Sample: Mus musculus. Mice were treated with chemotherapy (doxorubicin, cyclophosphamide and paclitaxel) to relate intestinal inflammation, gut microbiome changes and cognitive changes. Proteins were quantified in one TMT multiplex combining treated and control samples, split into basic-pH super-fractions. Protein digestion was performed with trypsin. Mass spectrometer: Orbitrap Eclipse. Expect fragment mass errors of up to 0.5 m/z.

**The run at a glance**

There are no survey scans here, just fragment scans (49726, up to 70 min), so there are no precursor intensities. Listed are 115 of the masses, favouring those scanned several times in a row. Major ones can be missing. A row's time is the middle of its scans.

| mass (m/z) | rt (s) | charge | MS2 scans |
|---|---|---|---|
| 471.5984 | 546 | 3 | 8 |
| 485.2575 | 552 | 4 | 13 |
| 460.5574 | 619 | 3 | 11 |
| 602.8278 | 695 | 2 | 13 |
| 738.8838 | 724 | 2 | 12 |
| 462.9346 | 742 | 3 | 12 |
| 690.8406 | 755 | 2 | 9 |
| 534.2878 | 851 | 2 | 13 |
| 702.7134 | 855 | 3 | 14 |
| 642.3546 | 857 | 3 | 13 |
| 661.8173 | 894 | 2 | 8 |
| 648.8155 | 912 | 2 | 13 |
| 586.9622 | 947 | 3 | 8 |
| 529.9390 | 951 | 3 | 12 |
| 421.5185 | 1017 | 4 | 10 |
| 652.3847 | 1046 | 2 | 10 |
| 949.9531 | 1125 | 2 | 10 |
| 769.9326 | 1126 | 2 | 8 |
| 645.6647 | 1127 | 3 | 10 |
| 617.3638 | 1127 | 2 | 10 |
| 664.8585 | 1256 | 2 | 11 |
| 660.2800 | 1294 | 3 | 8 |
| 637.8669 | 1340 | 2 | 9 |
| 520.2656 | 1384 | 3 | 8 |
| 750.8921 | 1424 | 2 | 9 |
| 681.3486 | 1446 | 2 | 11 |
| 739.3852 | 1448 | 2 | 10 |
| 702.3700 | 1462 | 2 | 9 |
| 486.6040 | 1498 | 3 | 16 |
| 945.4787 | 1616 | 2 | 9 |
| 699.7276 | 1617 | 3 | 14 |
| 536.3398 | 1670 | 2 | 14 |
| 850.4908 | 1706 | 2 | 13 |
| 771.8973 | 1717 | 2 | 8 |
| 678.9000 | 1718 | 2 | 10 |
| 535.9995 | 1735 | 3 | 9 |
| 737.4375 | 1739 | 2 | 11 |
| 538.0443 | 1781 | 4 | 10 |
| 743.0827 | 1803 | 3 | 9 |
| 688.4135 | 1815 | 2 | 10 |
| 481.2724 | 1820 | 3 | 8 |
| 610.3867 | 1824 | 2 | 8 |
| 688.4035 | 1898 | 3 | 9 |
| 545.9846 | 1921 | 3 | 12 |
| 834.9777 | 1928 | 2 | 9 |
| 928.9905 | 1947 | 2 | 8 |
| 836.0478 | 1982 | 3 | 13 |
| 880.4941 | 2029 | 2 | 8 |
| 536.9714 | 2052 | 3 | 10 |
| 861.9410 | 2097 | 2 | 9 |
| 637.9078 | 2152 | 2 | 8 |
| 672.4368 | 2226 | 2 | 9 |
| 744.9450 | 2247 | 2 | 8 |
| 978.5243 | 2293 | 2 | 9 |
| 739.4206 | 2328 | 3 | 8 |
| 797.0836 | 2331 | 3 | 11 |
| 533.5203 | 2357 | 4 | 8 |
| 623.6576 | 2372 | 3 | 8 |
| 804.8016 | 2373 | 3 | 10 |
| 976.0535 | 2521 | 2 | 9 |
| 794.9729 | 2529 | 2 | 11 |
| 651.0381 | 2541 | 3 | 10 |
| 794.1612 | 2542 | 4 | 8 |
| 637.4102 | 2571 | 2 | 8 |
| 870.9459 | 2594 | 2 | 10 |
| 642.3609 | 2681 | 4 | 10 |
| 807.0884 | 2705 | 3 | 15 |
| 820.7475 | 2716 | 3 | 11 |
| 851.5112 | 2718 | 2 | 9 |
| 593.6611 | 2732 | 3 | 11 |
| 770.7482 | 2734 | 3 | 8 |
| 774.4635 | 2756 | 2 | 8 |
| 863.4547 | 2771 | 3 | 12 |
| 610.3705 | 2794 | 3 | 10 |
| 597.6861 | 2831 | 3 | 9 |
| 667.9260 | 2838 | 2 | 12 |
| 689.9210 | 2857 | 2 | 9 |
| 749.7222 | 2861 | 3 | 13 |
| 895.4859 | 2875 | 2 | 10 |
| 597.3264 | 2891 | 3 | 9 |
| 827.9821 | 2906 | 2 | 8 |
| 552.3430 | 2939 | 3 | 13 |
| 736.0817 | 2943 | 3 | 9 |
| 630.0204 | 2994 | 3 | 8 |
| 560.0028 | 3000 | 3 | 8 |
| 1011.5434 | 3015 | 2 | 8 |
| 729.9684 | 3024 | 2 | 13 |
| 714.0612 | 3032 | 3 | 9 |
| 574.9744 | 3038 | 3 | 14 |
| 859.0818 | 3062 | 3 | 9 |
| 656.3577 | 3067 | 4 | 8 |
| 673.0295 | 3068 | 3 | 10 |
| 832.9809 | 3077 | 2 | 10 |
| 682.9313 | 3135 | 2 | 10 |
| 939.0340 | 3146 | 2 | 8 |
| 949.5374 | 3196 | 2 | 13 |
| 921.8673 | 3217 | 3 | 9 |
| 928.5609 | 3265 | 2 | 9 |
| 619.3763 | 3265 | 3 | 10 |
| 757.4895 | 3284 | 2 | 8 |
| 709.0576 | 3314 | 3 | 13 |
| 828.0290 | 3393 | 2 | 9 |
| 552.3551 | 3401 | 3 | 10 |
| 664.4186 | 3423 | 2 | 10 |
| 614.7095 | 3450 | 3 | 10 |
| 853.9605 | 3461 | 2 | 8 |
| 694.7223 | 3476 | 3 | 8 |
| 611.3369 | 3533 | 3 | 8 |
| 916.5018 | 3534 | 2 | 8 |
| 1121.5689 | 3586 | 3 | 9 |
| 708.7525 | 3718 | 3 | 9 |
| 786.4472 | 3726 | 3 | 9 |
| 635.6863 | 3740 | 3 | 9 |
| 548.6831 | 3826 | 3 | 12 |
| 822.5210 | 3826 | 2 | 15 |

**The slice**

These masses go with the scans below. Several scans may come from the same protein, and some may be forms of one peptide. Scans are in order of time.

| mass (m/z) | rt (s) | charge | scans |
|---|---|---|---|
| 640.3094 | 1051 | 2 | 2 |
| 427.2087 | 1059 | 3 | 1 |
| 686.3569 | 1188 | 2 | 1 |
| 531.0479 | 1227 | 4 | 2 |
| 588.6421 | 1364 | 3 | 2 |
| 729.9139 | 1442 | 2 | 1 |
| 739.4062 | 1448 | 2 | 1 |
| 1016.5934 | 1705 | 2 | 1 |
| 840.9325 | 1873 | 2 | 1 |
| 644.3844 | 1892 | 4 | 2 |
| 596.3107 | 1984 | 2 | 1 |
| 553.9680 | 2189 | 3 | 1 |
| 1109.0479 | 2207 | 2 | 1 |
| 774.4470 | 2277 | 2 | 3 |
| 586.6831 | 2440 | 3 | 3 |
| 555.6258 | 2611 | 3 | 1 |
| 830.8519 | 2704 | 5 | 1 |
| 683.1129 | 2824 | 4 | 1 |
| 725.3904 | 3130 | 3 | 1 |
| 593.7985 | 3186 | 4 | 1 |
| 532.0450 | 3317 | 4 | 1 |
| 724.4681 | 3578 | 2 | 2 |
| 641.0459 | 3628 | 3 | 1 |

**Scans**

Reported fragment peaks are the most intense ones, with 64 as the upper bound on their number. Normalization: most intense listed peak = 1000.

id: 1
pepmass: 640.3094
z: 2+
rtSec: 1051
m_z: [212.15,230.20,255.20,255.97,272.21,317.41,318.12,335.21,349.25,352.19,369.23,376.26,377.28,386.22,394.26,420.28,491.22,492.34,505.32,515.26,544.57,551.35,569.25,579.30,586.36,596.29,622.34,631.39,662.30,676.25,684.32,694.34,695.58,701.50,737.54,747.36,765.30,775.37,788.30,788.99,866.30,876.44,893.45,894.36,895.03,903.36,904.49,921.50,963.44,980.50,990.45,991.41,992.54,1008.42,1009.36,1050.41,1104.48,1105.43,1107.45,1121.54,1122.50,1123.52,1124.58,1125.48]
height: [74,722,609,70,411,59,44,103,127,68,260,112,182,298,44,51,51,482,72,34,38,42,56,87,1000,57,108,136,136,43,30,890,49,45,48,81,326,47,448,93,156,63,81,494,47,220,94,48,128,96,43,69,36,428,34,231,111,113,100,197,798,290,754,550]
Ions assigned: {"272.21": "y(2) +PR", "386.22": "y(3) +N", "515.26": "y(4) +E", "586.36": "y(5) +A", "788.30": "y(7) +SD", "903.36": "y(8) +D", "377.28": "b(1) +[TMT6plex]-F", "492.34": "b(2) +D", "579.30": "b(3) +S", "694.34": "b(4) +D", "765.30": "b(5) +A", "894.36": "b(6) +E", "1008.42": "b(7) +N", "1105.43": "b(8) +P", "369.23": "y(3)-NH3", "569.25": "y(5)-NH3", "684.32": "y(6)-NH3", "676.25": "b(4)-H2O", "747.36": "b(5)-H2O", "876.44": "b(6)-H2O", "990.45": "b(7)-H2O", "991.41": "b(7)-NH3", "349.25": "a(1)", "551.35": "a(3)", "980.50": "a(7)", "631.39": "prec-H2O^2+", "904.49": "y(8) isotope", "992.54": "b(7)-NH3 isotope", "1009.36": "b(7) isotope"}
Candidates, best first:
1. [TMT6plex]-FDSDAENPR - secure, 99%

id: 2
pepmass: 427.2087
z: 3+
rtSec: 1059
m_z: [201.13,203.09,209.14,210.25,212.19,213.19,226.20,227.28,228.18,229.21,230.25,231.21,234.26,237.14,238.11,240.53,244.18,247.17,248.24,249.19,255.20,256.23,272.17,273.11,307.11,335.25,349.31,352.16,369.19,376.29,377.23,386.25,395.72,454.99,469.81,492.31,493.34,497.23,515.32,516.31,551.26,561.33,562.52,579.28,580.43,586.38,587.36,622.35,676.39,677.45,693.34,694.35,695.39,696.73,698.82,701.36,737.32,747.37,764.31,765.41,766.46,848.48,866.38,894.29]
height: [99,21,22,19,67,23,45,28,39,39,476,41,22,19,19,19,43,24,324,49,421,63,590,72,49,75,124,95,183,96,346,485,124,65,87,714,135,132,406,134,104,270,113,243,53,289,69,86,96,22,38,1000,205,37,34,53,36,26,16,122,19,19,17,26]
Same neutral mass as scan 1, in a different charge state and at about the same time. The peaks in common include that scan's b(3), b(4), b(5), b(6), y(2), y(3), y(4) and y(5).
Ions assigned: {"272.17": "y(2) +PR", "386.25": "y(3) +N", "515.32": "y(4) +E", "586.38": "y(5) +A", "701.36": "y(6) +D", "377.23": "b(1) +[TMT6plex]-F", "492.31": "b(2) +D", "579.28": "b(3) +S", "694.35": "b(4) +D", "765.41": "b(5) +A", "894.29": "b(6) +E", "255.20": "y(2)-NH3", "369.19": "y(3)-NH3", "497.23": "y(4)-H2O", "561.33": "b(3)-H2O", "676.39": "b(4)-H2O", "747.37": "b(5)-H2O", "349.31": "a(1)", "551.26": "a(3)", "493.34": "b(2) isotope", "516.31": "y(4) isotope", "562.52": "b(3)-H2O isotope", "580.43": "b(3) isotope", "587.36": "y(5) isotope", "677.45": "b(4)-H2O isotope", "695.39": "b(4) isotope", "766.46": "b(5) isotope"}
Candidates, best first:
1. [TMT6plex]-FDSDAENPR - secure, 99%

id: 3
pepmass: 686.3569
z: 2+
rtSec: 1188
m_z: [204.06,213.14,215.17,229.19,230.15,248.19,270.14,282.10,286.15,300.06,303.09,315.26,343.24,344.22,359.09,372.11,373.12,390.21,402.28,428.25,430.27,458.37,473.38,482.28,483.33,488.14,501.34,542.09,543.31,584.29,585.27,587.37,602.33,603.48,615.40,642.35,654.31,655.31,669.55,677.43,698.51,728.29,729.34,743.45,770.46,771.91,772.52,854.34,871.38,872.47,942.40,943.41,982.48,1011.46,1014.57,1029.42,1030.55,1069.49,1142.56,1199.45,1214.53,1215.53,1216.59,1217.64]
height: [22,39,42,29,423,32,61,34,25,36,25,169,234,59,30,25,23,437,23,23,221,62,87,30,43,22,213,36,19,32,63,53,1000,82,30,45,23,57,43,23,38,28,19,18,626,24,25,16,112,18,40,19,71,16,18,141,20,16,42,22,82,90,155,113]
Ions assigned: {"303.09": "y(3) +AGR", "390.21": "y(4) +S", "602.33": "y(6) +PD", "871.38": "y(9) +PGD", "942.40": "y(10) +A", "1029.42": "y(11) +S", "343.24": "b(1) +[TMT6plex]-I", "430.27": "b(2) +S", "501.34": "b(3) +A", "655.31": "b(5) +PG", "770.46": "b(6) +D", "982.48": "b(8) +PD", "1069.49": "b(9) +S", "215.17": "y(2)-NH3", "286.15": "y(3)-NH3", "372.11": "y(4)-H2O", "488.14": "y(5)-NH3", "584.29": "y(6)-H2O", "585.27": "y(6)-NH3", "854.34": "y(9)-NH3", "1011.46": "y(11)-H2O", "483.33": "b(3)-H2O", "315.26": "a(1)", "402.28": "a(2)", "473.38": "a(3)", "677.43": "prec-H2O^2+", "603.48": "y(6) isotope", "872.47": "y(9) isotope", "943.41": "y(10) isotope", "1030.55": "y(11) isotope"}
Candidates, best first:
1. [TMT6plex]-ISAPGDPDSAGR - secure, 99%

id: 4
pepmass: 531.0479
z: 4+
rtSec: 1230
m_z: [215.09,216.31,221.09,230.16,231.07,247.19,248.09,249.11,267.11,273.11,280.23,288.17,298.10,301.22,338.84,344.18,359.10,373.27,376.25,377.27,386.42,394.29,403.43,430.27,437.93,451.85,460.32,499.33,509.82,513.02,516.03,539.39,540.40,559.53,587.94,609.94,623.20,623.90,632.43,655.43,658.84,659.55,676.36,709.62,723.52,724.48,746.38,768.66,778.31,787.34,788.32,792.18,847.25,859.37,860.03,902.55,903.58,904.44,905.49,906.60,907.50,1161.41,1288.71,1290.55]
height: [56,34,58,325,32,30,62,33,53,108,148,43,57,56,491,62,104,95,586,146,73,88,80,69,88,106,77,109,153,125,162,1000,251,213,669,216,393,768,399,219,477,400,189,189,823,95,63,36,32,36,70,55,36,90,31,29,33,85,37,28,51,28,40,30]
Ions assigned: {"376.25": "y(1) +K[TMT6plex]", "539.39": "y(2) +Y", "676.36": "y(3) +H", "338.84": "y(3)^2+", "403.43": "y(4)^2+ +E", "902.55": "b(3) +[TMT6plex]-K[TMT6plex]WE", "451.85": "b(3)^2+", "516.03": "b(4)^2+ +Q", "587.94": "b(6)^2+ +SG", "623.20": "b(7)^2+ +A", "658.84": "b(8)^2+ +A", "723.52": "b(9)^2+ +E", "792.18": "b(10)^2+ +H", "787.34": "y(4)-H2O", "788.32": "y(4)-NH3", "859.37": "y(5)-NH3", "559.53": "b(5)^2+ or a(1)", "377.27": "y(1) isotope", "540.40": "y(2) isotope"}
Candidates, best first:
1. [TMT6plex]-K[TMT6plex]WEQSGAAEHYK[TMT6plex] - secure, 99%

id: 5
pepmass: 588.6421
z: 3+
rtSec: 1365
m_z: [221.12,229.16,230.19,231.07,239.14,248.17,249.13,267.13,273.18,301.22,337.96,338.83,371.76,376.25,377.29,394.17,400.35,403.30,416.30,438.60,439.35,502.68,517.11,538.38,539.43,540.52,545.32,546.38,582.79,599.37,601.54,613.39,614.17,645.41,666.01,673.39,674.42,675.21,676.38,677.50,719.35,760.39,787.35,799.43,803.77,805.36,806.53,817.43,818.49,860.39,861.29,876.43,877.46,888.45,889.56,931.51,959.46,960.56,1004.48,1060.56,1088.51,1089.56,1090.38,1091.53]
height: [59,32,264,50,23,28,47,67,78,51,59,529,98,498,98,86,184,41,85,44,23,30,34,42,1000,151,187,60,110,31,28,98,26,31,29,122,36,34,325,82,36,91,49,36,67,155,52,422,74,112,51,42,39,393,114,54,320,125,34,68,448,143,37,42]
Relative to scan 4, this peptide measures about 357.26 Da lighter. Shared peaks include scan 4's y(1), y(2), y(3), y(3)^2+ and y(4)^2+. Moved by the same mass, divided by the ion's charge: that scan's b(3) to 545.32 (b(2) here), b(10)^2+ to 613.39 (b(9)^2+ here).
Ions assigned: {"376.25": "y(1) +K[TMT6plex]", "539.43": "y(2) +Y", "676.38": "y(3) +H", "338.83": "y(3)^2+", "805.36": "y(4) +E", "403.30": "y(4)^2+", "876.43": "y(5) +A", "1004.48": "y(7) +GA", "502.68": "y(7)^2+", "1091.53": "y(8) +S", "416.30": "b(1) +[TMT6plex]-W", "545.32": "b(2) +E", "673.39": "b(3) +Q", "760.39": "b(4) +S", "817.43": "b(5) +G", "888.45": "b(6) +A", "959.46": "b(7) +A", "1088.51": "b(8) +E", "613.39": "b(9)^2+ +H", "799.43": "b(5)-H2O", "400.35": "b(5)-H2O^2+", "645.41": "a(3)", "582.79": "prec-H2O^3+", "377.29": "y(1) isotope", "540.52": "y(2) isotope", "674.42": "b(3) isotope", "677.50": "y(3) isotope", "806.53": "y(4) isotope", "818.49": "b(5) isotope", "889.56": "b(6) isotope", "960.56": "b(7) isotope", "1089.56": "b(8) isotope"}
Candidates, best first:
1. [TMT6plex]-WEQSGAAEHYK[TMT6plex] - secure, 99%

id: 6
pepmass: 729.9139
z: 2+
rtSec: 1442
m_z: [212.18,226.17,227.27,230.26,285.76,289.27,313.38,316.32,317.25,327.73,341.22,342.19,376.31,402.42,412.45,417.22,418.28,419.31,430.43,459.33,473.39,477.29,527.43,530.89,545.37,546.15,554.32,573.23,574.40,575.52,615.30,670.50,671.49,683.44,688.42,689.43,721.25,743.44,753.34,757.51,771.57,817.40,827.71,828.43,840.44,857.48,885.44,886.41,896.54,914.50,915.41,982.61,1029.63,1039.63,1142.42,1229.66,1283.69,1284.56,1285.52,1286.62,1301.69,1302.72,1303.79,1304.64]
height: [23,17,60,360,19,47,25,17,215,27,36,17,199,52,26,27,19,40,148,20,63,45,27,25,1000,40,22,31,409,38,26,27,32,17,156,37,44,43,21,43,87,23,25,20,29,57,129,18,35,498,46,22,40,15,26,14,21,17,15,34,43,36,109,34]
Ions assigned: {"376.31": "y(1) +K[TMT6plex]", "688.42": "y(4) +QPS", "914.50": "y(6) +EP", "1029.63": "y(7) +D", "317.25": "b(1) +[TMT6plex]-S", "430.43": "b(2) +L", "545.37": "b(3) +D", "771.57": "b(5) +EP", "670.50": "y(4)-H2O", "671.49": "y(4)-NH3", "896.54": "y(6)-H2O", "412.45": "b(2)-H2O", "527.43": "b(3)-H2O", "289.27": "a(1)", "402.42": "a(2)", "743.44": "a(5)", "689.43": "y(4) isotope", "915.41": "y(6) isotope"}
Candidates, best first:
1. [TMT6plex]-SLDEPQPSK[TMT6plex] - favoured, 65%
2. [TMT6plex]-SLDPEQPSK[TMT6plex] - outside chance, 35%

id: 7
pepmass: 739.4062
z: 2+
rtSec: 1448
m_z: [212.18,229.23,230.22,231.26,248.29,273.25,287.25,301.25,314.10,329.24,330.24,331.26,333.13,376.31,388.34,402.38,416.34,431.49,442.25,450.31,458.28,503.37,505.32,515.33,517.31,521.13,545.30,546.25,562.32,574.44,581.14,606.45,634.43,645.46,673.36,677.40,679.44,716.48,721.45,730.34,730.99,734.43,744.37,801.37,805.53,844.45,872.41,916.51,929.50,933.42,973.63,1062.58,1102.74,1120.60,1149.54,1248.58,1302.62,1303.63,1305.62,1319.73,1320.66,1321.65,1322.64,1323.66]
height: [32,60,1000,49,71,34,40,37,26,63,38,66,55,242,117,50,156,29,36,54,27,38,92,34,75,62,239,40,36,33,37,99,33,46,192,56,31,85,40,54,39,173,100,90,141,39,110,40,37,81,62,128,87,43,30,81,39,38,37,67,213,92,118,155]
Ions assigned: {"376.31": "y(1) +K[TMT6plex]", "505.32": "y(2) +E", "606.45": "y(3) +T", "677.40": "y(4) +A", "734.43": "y(5) +G", "805.53": "y(6) +A", "933.42": "y(7) +Q", "1062.58": "y(8) +E", "416.34": "b(1) +[TMT6plex]-W", "545.30": "b(2) +E", "673.36": "b(3) +Q", "744.37": "b(4) +A", "801.37": "b(5) +G", "872.41": "b(6) +A", "973.63": "b(7) +T", "1102.74": "b(8) +E", "916.51": "y(7)-NH3", "388.34": "a(1)", "517.31": "a(2)", "645.46": "a(3)", "844.45": "a(6)", "716.48": "y(5)-H2O or a(4)", "546.25": "b(2) isotope"}
Candidates, best first:
1. [TMT6plex]-WEQAGATEK[TMT6plex] - secure, 99%

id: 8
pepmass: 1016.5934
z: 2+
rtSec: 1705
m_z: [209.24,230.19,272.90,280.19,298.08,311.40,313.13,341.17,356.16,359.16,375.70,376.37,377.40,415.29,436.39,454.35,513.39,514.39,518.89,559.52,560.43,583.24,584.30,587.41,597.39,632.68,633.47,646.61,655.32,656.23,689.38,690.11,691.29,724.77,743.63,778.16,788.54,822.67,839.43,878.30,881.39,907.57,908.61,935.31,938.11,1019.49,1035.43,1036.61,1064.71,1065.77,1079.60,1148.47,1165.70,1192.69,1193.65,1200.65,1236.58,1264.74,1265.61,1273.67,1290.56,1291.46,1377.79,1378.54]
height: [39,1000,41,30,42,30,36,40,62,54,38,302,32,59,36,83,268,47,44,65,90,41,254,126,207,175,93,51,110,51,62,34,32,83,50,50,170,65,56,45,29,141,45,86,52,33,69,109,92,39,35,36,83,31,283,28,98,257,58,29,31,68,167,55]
Ions assigned: {"376.37": "y(1) +K[TMT6plex]", "513.39": "y(2) +H", "584.30": "y(3) +A", "655.32": "y(4) +A", "587.41": "b(1) +[TMT6plex]-K[TMT6plex]", "788.54": "b(3) +SN", "1064.71": "b(5) +FE", "1193.65": "b(6) +E", "597.39": "b(6)^2+", "1264.74": "b(7) +A", "1377.79": "b(8) +L", "1079.60": "y(8)-H2O", "559.52": "a(1)", "646.61": "a(2)", "907.57": "a(4)", "1036.61": "a(5)", "1165.70": "a(6)", "377.40": "y(1) isotope", "514.39": "y(2) isotope", "656.23": "y(4) isotope", "1065.77": "b(5) isotope", "1265.61": "b(7) isotope"}
Candidates, best first:
1. [TMT6plex]-K[TMT6plex]SNFEEALAAHK[TMT6plex] - secure, 99%

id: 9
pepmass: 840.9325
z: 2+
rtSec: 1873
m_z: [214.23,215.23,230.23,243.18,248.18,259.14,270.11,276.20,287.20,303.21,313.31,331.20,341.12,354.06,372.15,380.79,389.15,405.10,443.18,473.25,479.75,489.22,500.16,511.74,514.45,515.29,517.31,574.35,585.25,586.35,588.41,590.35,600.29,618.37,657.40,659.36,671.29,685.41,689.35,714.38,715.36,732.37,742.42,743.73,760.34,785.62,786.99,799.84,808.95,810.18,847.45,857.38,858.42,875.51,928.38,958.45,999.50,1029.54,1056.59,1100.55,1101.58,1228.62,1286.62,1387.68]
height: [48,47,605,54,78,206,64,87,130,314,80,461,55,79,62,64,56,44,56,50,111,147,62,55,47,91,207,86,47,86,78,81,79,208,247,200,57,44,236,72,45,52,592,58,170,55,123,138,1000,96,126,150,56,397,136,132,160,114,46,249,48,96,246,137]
Ions assigned: {"276.20": "y(2) +TR", "389.15": "y(3) +I", "588.41": "y(5) +AQ", "659.36": "y(6) +A", "331.20": "b(1) +[TMT6plex]-T", "618.37": "b(3) +WT", "689.35": "b(4) +A", "760.34": "b(5) +A", "875.51": "b(6) +D", "259.14": "y(2)-NH3", "372.15": "y(3)-NH3", "600.29": "b(3)-H2O", "671.29": "b(4)-H2O", "742.42": "b(5)-H2O", "857.38": "b(6)-H2O", "1387.68": "b(11)-H2O", "303.21": "a(1)", "489.22": "a(2)", "590.35": "a(3)", "732.37": "a(5)", "847.45": "a(6)", "517.31": "y(4) or b(2)"}
Candidates, best first:
1. [TMT6plex]-TWTAADM[Oxidation]AAQITR - secure, 99%

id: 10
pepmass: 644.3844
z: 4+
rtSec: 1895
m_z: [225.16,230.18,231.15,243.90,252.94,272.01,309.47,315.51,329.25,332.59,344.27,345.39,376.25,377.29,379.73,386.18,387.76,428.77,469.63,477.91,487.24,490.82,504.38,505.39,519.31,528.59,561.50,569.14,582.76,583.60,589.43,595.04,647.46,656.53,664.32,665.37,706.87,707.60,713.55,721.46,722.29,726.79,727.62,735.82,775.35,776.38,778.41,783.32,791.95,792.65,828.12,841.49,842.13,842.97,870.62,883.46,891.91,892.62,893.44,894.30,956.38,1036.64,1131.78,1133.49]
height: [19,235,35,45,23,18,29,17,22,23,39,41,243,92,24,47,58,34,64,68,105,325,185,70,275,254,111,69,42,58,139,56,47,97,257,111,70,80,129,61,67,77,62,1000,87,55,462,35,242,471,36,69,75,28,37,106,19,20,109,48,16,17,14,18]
Ions assigned: {"376.25": "y(1) +K[TMT6plex]", "504.38": "y(2) +Q", "664.32": "y(3) +C[Carbamidomethyl]", "893.44": "y(5) +TQ", "386.18": "b(1) +[TMT6plex]-R", "477.91": "b(4)^2+ +PNK[TMT6plex]", "656.53": "b(7)^2+ +PLF", "706.87": "b(8)^2+ +T", "735.82": "b(9)^2+ +G", "490.82": "b(9)^3+", "791.95": "b(10)^2+ +L", "528.59": "b(10)^3+", "841.49": "b(11)^2+ +V", "561.50": "b(11)^3+", "487.24": "y(2)-NH3", "775.35": "y(4)-NH3", "883.46": "b(12)-H2O^2+ or b(12)-NH3^2+", "505.39": "y(2) isotope", "665.37": "y(3) isotope", "776.38": "y(4)-NH3 isotope", "894.30": "y(5) isotope"}
Candidates, best first:
1. [TMT6plex]-RPNK[TMT6plex]PLFTGLVTQC[Carbamidomethyl]QK[TMT6plex] - secure, 99%

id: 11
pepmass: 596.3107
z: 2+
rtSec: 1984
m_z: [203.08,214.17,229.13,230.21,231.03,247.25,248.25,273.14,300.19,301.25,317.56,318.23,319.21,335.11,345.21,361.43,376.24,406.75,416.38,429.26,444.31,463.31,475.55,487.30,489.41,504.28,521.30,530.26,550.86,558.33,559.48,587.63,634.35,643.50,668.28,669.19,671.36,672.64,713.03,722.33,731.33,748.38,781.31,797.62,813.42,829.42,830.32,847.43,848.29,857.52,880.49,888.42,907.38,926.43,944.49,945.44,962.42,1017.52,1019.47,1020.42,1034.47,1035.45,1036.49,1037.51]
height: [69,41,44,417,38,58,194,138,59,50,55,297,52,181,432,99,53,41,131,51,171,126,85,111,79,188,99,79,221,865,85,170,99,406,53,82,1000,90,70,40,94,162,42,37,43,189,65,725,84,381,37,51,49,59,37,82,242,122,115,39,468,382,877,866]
Ions assigned: {"335.11": "y(2) +C[Carbamidomethyl]R", "521.30": "y(3) +W", "634.35": "y(4) +L", "748.38": "y(5) +N", "847.43": "y(6) +V", "345.21": "b(1) +[TMT6plex]-D", "444.31": "b(2) +V", "558.33": "b(3) +N", "671.36": "b(4) +L", "857.52": "b(5) +W", "1017.52": "b(6) +C[Carbamidomethyl]", "504.28": "y(3)-NH3", "731.33": "y(5)-NH3", "416.38": "a(2)", "530.26": "a(3)", "829.42": "y(6)-H2O or a(5)", "587.63": "prec-H2O^2+", "559.48": "b(3) isotope", "848.29": "y(6) isotope"}
Candidates, best first:
1. [TMT6plex]-DVNLWC[Carbamidomethyl]R - secure, 99%

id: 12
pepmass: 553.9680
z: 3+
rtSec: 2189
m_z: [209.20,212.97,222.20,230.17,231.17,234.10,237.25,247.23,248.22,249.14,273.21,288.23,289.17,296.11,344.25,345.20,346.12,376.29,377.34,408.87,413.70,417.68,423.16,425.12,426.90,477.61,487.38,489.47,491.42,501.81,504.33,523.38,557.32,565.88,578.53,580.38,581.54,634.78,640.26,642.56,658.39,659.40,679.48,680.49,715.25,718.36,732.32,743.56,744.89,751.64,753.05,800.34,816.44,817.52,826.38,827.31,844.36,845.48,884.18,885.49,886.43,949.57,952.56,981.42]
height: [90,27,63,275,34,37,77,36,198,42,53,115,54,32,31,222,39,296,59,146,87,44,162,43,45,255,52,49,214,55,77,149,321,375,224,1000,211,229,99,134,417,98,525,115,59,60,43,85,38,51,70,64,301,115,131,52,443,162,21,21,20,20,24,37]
Ions assigned: {"376.29": "y(1) +K[TMT6plex]", "523.38": "y(2) +F", "580.38": "y(3) +G", "679.48": "y(4) +V", "816.44": "y(5) +H", "408.87": "y(5)^2+", "501.81": "y(6)^2+ +W", "345.20": "b(1) +[TMT6plex]-D", "557.32": "b(3) +PD", "844.36": "b(5) +TW", "423.16": "b(5)^2+", "981.42": "b(6) +H", "491.42": "b(6)^2+", "640.26": "b(4)-H2O", "826.38": "b(5)-H2O", "413.70": "b(5)-H2O^2+", "658.39": "b(4) or y(9)^2+", "377.34": "y(1) isotope", "581.54": "y(3) isotope", "680.49": "y(4) isotope", "817.52": "y(5) isotope", "827.31": "b(5)-H2O isotope", "845.48": "b(5) isotope"}
Candidates, best first:
1. [TMT6plex]-DPDTWHVGFK[TMT6plex] - secure, 99%

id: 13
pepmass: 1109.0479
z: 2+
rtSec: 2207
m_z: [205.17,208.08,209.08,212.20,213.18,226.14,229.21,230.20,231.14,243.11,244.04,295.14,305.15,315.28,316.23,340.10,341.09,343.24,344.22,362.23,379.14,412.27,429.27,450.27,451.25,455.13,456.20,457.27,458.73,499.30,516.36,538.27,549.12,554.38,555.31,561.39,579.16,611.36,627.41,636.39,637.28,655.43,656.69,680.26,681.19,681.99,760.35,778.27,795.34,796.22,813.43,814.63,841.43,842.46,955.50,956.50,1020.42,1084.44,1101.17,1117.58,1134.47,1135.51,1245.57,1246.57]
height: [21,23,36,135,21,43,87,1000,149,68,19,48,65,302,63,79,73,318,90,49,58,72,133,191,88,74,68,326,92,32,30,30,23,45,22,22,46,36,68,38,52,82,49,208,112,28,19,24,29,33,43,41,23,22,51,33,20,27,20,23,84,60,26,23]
Ions assigned: {"379.14": "y(3) +GFR", "450.27": "y(4) +A", "579.16": "y(5) +E", "680.26": "y(6) +T", "795.34": "y(7) +D", "1134.47": "y(10) +PNQ", "343.24": "b(1) +[TMT6plex]-L", "457.27": "b(2) +N", "554.38": "b(3) +P", "655.43": "b(4) +T", "841.43": "b(5) +W", "955.50": "b(6) +N", "305.15": "y(2)-NH3", "362.23": "y(3)-NH3", "778.27": "y(7)-NH3", "1020.42": "y(9)-NH3", "1245.57": "y(11)-NH3", "637.28": "b(4)-H2O", "315.28": "a(1)", "429.27": "a(2)", "627.41": "a(4)", "813.43": "a(5)", "555.31": "b(3) isotope", "681.19": "y(6) isotope", "956.50": "b(6) isotope", "1135.51": "y(10) isotope", "1246.57": "y(11)-NH3 isotope"}
Candidates, best first:
1. [TMT6plex]-LNPTWNQPNQDTEAGFR - secure, 99%

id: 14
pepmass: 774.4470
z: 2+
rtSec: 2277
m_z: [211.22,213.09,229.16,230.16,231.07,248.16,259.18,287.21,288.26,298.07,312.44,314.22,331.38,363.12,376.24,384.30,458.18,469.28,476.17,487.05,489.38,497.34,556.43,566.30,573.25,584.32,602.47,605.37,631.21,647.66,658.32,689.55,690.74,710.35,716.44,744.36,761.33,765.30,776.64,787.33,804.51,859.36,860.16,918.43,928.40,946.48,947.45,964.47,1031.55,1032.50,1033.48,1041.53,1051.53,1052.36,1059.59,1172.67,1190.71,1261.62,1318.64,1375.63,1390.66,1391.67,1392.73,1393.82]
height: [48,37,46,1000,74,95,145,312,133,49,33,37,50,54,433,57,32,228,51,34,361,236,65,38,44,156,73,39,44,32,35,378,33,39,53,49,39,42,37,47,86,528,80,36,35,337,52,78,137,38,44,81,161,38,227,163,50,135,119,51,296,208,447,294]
Ions assigned: {"376.24": "y(1) +K[TMT6plex]", "489.38": "y(2) +L", "602.47": "y(3) +I", "689.55": "y(4) +S", "804.51": "y(5) +D", "964.47": "y(6) +C[Carbamidomethyl]", "1051.53": "y(7) +S", "1261.62": "y(9) +PL", "287.21": "b(1) +[TMT6plex]-G", "384.30": "b(2) +P", "497.34": "b(3) +L", "584.32": "b(4) +S", "744.36": "b(5) +C[Carbamidomethyl]", "859.36": "b(6) +D", "946.48": "b(7) +S", "1059.59": "b(8) +I", "1172.67": "b(9) +L", "1033.48": "y(7)-H2O", "566.30": "b(4)-H2O", "928.40": "b(7)-H2O", "1041.53": "b(8)-H2O", "259.18": "a(1)", "469.28": "a(3)", "556.43": "a(4)", "716.44": "a(5)", "918.43": "a(7)", "1031.55": "a(8)", "690.74": "y(4) isotope", "1052.36": "y(7) isotope"}
Candidates, best first:
1. [TMT6plex]-GPLSC[Carbamidomethyl]DSILK[TMT6plex] - secure, 99%

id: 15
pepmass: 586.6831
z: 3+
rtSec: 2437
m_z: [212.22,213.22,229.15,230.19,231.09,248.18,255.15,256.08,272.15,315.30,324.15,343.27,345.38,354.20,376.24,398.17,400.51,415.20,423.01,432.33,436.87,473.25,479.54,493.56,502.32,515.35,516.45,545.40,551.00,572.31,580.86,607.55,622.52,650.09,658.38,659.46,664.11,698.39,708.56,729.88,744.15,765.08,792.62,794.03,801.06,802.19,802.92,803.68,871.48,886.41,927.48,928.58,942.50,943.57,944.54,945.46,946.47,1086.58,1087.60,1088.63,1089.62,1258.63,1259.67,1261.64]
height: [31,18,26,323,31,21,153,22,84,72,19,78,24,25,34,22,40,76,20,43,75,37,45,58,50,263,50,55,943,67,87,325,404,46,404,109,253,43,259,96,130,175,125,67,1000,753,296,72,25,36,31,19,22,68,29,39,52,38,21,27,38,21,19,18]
Ions assigned: {"272.15": "y(2) +PR", "432.33": "y(3) +C[Carbamidomethyl]", "545.40": "y(4) +I", "658.38": "y(5) +I", "886.41": "y(7) +LD", "622.52": "y(8)^2+ +K[TMT6plex]", "708.56": "y(10)^2+ +GD", "343.27": "b(1) +[TMT6plex]-I", "515.35": "b(3) +GD", "436.87": "b(4)^2+ +K[TMT6plex]", "493.56": "b(5)^2+ +L", "551.00": "b(6)^2+ +D", "607.55": "b(7)^2+ +I", "664.11": "b(8)^2+ +I", "744.15": "b(9)^2+ +C[Carbamidomethyl]", "792.62": "b(10)^2+ +P", "255.15": "y(2)-NH3", "315.30": "a(1)", "580.86": "prec-H2O^3+", "516.45": "b(3) isotope", "659.46": "y(5) isotope"}
Candidates, best first:
1. [TMT6plex]-IGDK[TMT6plex]LDIIC[Carbamidomethyl]PR - secure, 99%

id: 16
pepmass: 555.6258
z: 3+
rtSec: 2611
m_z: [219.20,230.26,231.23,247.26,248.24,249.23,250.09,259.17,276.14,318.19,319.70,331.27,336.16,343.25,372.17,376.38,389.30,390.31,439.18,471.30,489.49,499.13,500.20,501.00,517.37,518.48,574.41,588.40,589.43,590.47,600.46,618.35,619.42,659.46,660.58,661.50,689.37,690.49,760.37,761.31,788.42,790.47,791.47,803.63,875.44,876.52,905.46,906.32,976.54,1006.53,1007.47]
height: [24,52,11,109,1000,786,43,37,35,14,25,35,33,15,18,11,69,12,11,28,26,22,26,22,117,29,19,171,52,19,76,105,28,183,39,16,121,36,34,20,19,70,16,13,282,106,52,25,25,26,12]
Compared with scan 9, the neutral mass is about 15.99 Da lighter. Recurring here: scan 9's b(3), b(4), b(5), b(6), y(2), y(3), y(5) and y(6).
Ions assigned: {"276.14": "y(2) +TR", "389.30": "y(3) +I", "588.40": "y(5) +AQ", "659.46": "y(6) +A", "790.47": "y(7) +M", "905.46": "y(8) +D", "976.54": "y(9) +A", "331.27": "b(1) +[TMT6plex]-T", "618.35": "b(3) +WT", "689.37": "b(4) +A", "760.37": "b(5) +A", "875.44": "b(6) +D", "1006.53": "b(7) +M", "600.46": "b(3)-H2O", "517.37": "y(4) or b(2)", "390.31": "y(3) isotope", "589.43": "y(5) isotope", "619.42": "b(3) isotope", "660.58": "y(6) isotope", "690.49": "b(4) isotope", "761.31": "b(5) isotope", "791.47": "y(7) isotope", "876.52": "b(6) isotope", "906.32": "y(8) isotope", "1007.47": "b(7) isotope"}
Candidates, best first:
1. [TMT6plex]-TWTAADMAAQITR - secure, 99%

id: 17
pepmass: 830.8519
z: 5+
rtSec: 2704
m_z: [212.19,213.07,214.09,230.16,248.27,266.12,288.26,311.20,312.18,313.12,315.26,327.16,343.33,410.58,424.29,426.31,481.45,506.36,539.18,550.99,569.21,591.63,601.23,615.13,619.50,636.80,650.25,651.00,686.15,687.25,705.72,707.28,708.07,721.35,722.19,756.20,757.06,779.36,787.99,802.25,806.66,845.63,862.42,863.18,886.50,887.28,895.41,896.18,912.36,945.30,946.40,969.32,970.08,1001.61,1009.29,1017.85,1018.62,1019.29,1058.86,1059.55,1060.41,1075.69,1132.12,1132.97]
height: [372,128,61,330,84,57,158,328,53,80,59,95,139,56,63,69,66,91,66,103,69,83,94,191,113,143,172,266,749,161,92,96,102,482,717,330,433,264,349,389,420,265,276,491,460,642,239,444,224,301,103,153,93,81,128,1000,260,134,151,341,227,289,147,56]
Ions assigned: {"288.26": "y(2) +IR", "779.36": "y(6)", "569.21": "y(7)^2+ +K[TMT6plex]", "912.36": "y(13)^2+", "787.99": "y(18)^3+", "343.33": "b(1) +[TMT6plex]-L", "506.36": "b(2) +Y", "619.50": "b(3) +L", "550.99": "b(7)^2+", "615.13": "b(8)^2+ +Q", "686.15": "b(10)^2+ +AA", "721.35": "b(11)^2+ +A", "895.41": "b(14)^2+ +C[Carbamidomethyl]ST", "945.30": "b(15)^2+ +V", "1001.61": "b(16)^2+ +L", "1059.55": "b(17)^2+ +D", "315.26": "a(1)", "1017.85": "y(25)^3+ or y(15)^2+"}
Candidates, best first:
1. [TMT6plex]-LYLVRPEQAAAC[Carbamidomethyl]STVLDPNVLVTC[Carbamidomethyl]NK[TMT6plex]PHQEIR - secure, 99%

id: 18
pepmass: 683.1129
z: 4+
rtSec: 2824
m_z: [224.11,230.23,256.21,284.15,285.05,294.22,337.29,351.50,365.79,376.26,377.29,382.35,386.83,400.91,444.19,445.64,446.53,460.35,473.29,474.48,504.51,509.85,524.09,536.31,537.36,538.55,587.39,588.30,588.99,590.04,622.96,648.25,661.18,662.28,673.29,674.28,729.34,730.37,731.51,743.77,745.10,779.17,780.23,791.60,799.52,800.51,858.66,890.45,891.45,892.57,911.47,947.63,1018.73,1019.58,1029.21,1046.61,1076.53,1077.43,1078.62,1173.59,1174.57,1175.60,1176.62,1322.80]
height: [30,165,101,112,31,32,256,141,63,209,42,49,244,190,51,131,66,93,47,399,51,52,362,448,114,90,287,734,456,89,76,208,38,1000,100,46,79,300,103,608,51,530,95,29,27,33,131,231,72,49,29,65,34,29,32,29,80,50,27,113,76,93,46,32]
Ions assigned: {"376.26": "y(1) +K[TMT6plex]", "536.31": "y(2) +C[Carbamidomethyl]", "673.29": "y(3) +H", "337.29": "y(3)^2+", "730.37": "y(4) +G", "365.79": "y(4)^2+", "890.45": "y(5) +C[Carbamidomethyl]", "445.64": "y(5)^2+", "1076.53": "y(6) +W", "1173.59": "y(7) +P", "622.96": "y(8)^2+ +A", "587.39": "b(1) +[TMT6plex]-K[TMT6plex]", "294.22": "b(1)^2+", "351.50": "b(2)^2+ +N", "800.51": "b(3) +V", "400.91": "b(3)^2+", "947.63": "b(4) +F", "474.48": "b(4)^2+", "1046.61": "b(5) +V", "524.09": "b(5)^2+", "1175.60": "b(6) +E", "588.30": "b(6)^2+", "1322.80": "b(7) +F", "662.28": "b(7)^2+", "743.77": "b(8)^2+ +Y", "779.17": "b(9)^2+ +A", "1029.21": "b(13)^2+", "911.47": "b(11)-H2O^2+", "377.29": "y(1) isotope", "537.36": "y(2) isotope", "674.28": "y(3) isotope", "731.51": "y(4) isotope", "891.45": "y(5) isotope", "1077.43": "y(6) isotope", "1174.57": "y(7) isotope", "1176.62": "b(6) isotope"}
Candidates, best first:
1. [TMT6plex]-K[TMT6plex]NVFVEFYAPWC[Carbamidomethyl]GHC[Carbamidomethyl]K[TMT6plex] - secure, 99%

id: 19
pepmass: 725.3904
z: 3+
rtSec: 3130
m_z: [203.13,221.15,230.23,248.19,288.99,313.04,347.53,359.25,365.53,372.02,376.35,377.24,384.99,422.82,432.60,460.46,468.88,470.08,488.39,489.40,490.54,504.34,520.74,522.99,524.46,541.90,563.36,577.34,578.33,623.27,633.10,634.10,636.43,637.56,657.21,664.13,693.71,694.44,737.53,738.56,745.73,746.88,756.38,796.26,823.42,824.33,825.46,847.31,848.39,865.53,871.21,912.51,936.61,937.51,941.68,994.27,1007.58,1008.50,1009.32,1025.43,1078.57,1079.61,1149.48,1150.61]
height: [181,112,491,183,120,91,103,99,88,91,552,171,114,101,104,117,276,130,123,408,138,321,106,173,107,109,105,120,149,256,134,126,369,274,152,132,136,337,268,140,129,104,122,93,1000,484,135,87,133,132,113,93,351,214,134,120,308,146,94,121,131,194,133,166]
Ions assigned: {"376.35": "y(1) +K[TMT6plex]", "489.40": "y(2) +L", "636.43": "y(3) +F", "737.53": "y(4) +T", "865.53": "y(5) +Q", "694.44": "b(4)", "823.42": "b(5) +E", "936.61": "b(6) +I", "1007.58": "b(7) +A", "504.34": "b(7)^2+", "1078.57": "b(8) +A", "359.25": "y(1)-NH3", "1079.61": "y(7)-NH3", "1150.61": "y(8)-NH3", "377.24": "y(1) isotope", "490.54": "y(2) isotope", "738.56": "y(4) isotope", "824.33": "b(5) isotope", "937.51": "b(6) isotope", "1008.50": "b(7) isotope"}
Candidates, best first:
1. [TMT6plex]-YTEAEIAAAC[Carbamidomethyl]QTFLK[TMT6plex] - secure, 99%

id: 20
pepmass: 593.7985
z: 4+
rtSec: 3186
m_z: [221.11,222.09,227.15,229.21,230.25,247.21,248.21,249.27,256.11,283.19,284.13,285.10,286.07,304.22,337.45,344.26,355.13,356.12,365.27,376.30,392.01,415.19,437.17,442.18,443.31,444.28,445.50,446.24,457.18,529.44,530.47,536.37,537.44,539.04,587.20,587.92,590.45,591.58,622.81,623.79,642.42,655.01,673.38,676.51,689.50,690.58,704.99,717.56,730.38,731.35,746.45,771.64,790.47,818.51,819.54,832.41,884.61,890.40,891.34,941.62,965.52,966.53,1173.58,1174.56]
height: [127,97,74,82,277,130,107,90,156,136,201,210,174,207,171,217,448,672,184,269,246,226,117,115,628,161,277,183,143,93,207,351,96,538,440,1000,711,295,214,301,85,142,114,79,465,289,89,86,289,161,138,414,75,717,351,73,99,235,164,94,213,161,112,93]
Relative to scan 18, this peptide measures about 357.26 Da lighter. The peaks in common include scan 18's y(1), y(2), y(3), y(3)^2+, y(4), y(5), y(7) and y(8)^2+. Moved by the same mass: that scan's b(3) to 443.31 (b(2) here), b(4) to 590.45 (b(3) here), b(5) to 689.50 (b(4) here), b(6) to 818.51 (b(5) here).
Ions assigned: {"376.30": "y(1) +K[TMT6plex]", "536.37": "y(2) +C[Carbamidomethyl]", "673.38": "y(3) +H", "337.45": "y(3)^2+", "730.38": "y(4) +G", "890.40": "y(5) +C[Carbamidomethyl]", "539.04": "y(6)^2+ +W", "1173.58": "y(7) +P", "587.20": "y(7)^2+", "622.81": "y(8)^2+ +A", "344.26": "b(1) +[TMT6plex]-N", "443.31": "b(2) +V", "590.45": "b(3) +F", "689.50": "b(4) +V", "818.51": "b(5) +E", "790.47": "a(5)", "965.52": "b(6) or y(13)^2+", "444.28": "b(2) isotope", "537.44": "y(2) isotope", "591.58": "b(3) isotope", "731.35": "y(4) isotope", "819.54": "b(5) isotope", "891.34": "y(5) isotope", "1174.56": "y(7) isotope"}
Candidates, best first:
1. [TMT6plex]-NVFVEFYAPWC[Carbamidomethyl]GHC[Carbamidomethyl]K[TMT6plex] - secure, 99%

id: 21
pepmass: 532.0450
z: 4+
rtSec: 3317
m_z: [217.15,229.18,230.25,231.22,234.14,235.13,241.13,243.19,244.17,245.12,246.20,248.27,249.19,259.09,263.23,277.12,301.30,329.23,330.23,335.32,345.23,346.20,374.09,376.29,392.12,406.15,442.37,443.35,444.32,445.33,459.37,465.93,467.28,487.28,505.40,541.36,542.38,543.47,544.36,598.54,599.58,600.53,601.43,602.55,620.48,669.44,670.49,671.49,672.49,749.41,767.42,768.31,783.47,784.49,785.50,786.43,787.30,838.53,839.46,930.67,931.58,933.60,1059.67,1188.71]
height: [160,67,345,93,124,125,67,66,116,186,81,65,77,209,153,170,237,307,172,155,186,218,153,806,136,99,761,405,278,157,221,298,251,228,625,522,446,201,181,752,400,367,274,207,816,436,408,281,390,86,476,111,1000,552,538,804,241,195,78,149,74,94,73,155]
Ions assigned: {"376.29": "y(1) +K[TMT6plex]", "505.40": "y(2) +E", "620.48": "y(3) +D", "767.42": "y(4) +F", "838.53": "y(5) +A", "598.54": "y(8)^2+ +EEV", "329.23": "b(1) +[TMT6plex]-V", "442.37": "b(2) +L", "541.36": "b(3) +V", "669.44": "b(5) +GA", "783.47": "b(6) +N", "930.67": "b(7) +F", "465.93": "b(7)^2+", "1059.67": "b(8) +E", "1188.71": "b(9) +E", "487.28": "y(2)-H2O", "749.41": "y(4)-H2O", "301.30": "a(1)", "768.31": "y(4) isotope", "784.49": "b(6) isotope", "839.46": "y(5) isotope", "931.58": "b(7) isotope"}
Candidates, best first:
1. [TMT6plex]-VLVGANFEEVAFDEK[TMT6plex] - secure, 99%

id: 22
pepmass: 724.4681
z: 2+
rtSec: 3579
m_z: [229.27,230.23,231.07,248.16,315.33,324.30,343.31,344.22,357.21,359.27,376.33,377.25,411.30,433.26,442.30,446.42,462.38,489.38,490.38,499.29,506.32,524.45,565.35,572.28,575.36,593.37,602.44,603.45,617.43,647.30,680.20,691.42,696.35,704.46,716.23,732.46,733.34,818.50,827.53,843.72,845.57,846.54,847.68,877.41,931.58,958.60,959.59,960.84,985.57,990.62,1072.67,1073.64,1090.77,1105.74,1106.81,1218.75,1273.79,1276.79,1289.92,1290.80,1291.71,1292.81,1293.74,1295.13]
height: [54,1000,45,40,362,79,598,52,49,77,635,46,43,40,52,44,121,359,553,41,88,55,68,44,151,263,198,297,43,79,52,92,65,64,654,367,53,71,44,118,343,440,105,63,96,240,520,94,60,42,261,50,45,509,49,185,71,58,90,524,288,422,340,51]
Ions assigned: {"376.33": "y(1) +K[TMT6plex]", "489.38": "y(2) +I", "602.44": "y(3) +L", "845.57": "y(5) +EN", "958.60": "y(6) +L", "1105.74": "y(7) +F", "343.31": "b(1) +[TMT6plex]-L", "490.38": "b(2) +F", "603.45": "b(3) +L", "732.46": "b(4) +E", "846.54": "b(5) +N", "959.59": "b(6) +L", "1072.67": "b(7) +I", "359.27": "y(1)-NH3", "827.53": "y(5)-H2O", "315.33": "a(1)", "462.38": "a(2)", "575.36": "a(3)", "704.46": "a(4)", "818.50": "a(5)", "931.58": "a(6)", "377.25": "y(1) isotope", "733.34": "b(4) isotope", "847.68": "b(5) isotope", "1073.64": "b(7) isotope", "1106.81": "y(7) isotope"}
Candidates, best first:
1. [TMT6plex]-LFLENLIK[TMT6plex] - secure, 99%

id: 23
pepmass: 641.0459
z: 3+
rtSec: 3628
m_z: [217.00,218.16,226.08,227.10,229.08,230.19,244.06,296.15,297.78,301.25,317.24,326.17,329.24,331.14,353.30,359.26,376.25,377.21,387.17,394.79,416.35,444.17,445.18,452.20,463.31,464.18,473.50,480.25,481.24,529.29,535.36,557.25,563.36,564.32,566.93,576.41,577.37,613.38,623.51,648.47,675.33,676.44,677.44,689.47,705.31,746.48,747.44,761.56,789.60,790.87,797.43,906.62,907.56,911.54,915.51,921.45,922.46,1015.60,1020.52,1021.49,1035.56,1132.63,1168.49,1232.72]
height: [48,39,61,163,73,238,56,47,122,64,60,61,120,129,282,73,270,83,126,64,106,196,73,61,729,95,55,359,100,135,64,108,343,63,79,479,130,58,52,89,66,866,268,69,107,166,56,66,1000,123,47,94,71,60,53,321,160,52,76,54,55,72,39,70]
Ions assigned: {"376.25": "y(1) +K[TMT6plex]", "463.31": "y(2) +S", "576.41": "y(3) +L", "689.47": "y(4) +L", "746.48": "y(5) +G", "906.62": "y(6) +C[Carbamidomethyl]", "1035.56": "y(7) +E", "1132.63": "y(8) +P", "566.93": "y(8)^2+", "623.51": "y(9)^2+ +I", "329.24": "b(1) +[TMT6plex]-V", "416.35": "b(2) +S", "563.36": "b(3) +F", "676.44": "b(4) +L", "789.60": "b(5) +I", "444.17": "b(6)^2+ +P", "1015.60": "b(7) +E", "1232.72": "b(9) +C[Carbamidomethyl]G", "359.26": "y(1)-NH3", "301.25": "a(1)", "535.36": "a(3)", "648.47": "a(4)", "761.56": "a(5)", "377.21": "y(1) isotope", "464.18": "y(2) isotope", "564.32": "b(3) isotope", "577.37": "y(3) isotope", "677.44": "b(4) isotope", "747.44": "y(5) isotope"}
Candidates, best first:
1. [TMT6plex]-VSFLIPEC[Carbamidomethyl]GLLSK[TMT6plex] - secure, 99%

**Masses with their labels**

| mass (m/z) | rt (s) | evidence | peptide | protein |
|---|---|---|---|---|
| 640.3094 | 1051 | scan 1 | [TMT6plex]-FDSDAENPR | H2-D1 (or a close relative) |
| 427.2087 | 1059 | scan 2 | [TMT6plex]-FDSDAENPR | H2-D1 (or a close relative) |
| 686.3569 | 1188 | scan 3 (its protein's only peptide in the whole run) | [TMT6plex]-ISAPGDPDSAGR | Tmppe (rests on one peptide) |
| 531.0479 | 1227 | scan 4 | [TMT6plex]-K[TMT6plex]WEQSGAAEHYK[TMT6plex] | H2-D1 |
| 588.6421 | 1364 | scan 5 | [TMT6plex]-WEQSGAAEHYK[TMT6plex] | H2-D1 |
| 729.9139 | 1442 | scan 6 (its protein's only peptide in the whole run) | [TMT6plex]-SLDEPQPSK[TMT6plex] (uncertain) | Poll, if the peptide is right (rests on one peptide) |
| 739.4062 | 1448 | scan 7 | [TMT6plex]-WEQAGATEK[TMT6plex] | a variant or close relative of H2-D1 |
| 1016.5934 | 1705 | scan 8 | [TMT6plex]-K[TMT6plex]SNFEEALAAHK[TMT6plex] | P4hb |
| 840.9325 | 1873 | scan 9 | [TMT6plex]-TWTAADM[Oxidation]AAQITR | H2-D1 (or a close relative) |
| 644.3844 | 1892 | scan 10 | [TMT6plex]-RPNK[TMT6plex]PLFTGLVTQC[Carbamidomethyl]QK[TMT6plex] | Naxe |
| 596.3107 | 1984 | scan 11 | [TMT6plex]-DVNLWC[Carbamidomethyl]R | Dgat1 |
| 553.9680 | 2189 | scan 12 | [TMT6plex]-DPDTWHVGFK[TMT6plex] | Fto |
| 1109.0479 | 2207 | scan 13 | [TMT6plex]-LNPTWNQPNQDTEAGFR | Myg1 |
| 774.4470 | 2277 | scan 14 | [TMT6plex]-GPLSC[Carbamidomethyl]DSILK[TMT6plex] | Gak |
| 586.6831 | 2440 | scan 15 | [TMT6plex]-IGDK[TMT6plex]LDIIC[Carbamidomethyl]PR | Efnb1 |
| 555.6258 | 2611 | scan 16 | [TMT6plex]-TWTAADMAAQITR | H2-D1 (or a close relative) |
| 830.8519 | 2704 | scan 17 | [TMT6plex]-LYLVRPEQAAAC[Carbamidomethyl]STVLDPNVLVTC[Carbamidomethyl]NK[TMT6plex]PHQEIR | Efnb1 |
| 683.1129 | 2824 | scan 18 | [TMT6plex]-K[TMT6plex]NVFVEFYAPWC[Carbamidomethyl]GHC[Carbamidomethyl]K[TMT6plex] | P4hb |
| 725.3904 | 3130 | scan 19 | [TMT6plex]-YTEAEIAAAC[Carbamidomethyl]QTFLK[TMT6plex] | Fto |
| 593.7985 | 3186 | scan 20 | [TMT6plex]-NVFVEFYAPWC[Carbamidomethyl]GHC[Carbamidomethyl]K[TMT6plex] | P4hb |
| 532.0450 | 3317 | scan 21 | [TMT6plex]-VLVGANFEEVAFDEK[TMT6plex] | P4hb |
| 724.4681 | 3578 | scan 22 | [TMT6plex]-LFLENLIK[TMT6plex] | Dgat1 |
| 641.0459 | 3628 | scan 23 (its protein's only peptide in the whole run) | [TMT6plex]-VSFLIPEC[Carbamidomethyl]GLLSK[TMT6plex] | Rpp40 (rests on one peptide) |

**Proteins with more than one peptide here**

- Scans 1, 2, 4, 5, 7, 9 and 16: 5 peptides of H-2 class I histocompatibility antigen, D-B alpha chain (H2-D1, P01899) or of its close relatives.
- Scans 8, 18, 20 and 21: 4 peptides of Protein disulfide-isomerase (P4hb, P09103). These scans cover residues 33-44 and 373-403 of its 509 residues.
- Scans 11 and 22: 2 peptides of Diacylglycerol O-acyltransferase 1 (Dgat1, Q9Z2A7). These scans cover residues 112-119 and 222-228 of its 498 residues.
- Scans 12 and 19: 2 peptides of Alpha-ketoglutarate-dependent dioxygenase FTO (Fto, Q8BGW1). These scans cover residues 127-141 and 263-272 of its 502 residues.
- Scans 15 and 17: 2 peptides of Ephrin-B1 (Efnb1, P52795). These scans cover residues 56-66 and 78-109 of its 345 residues.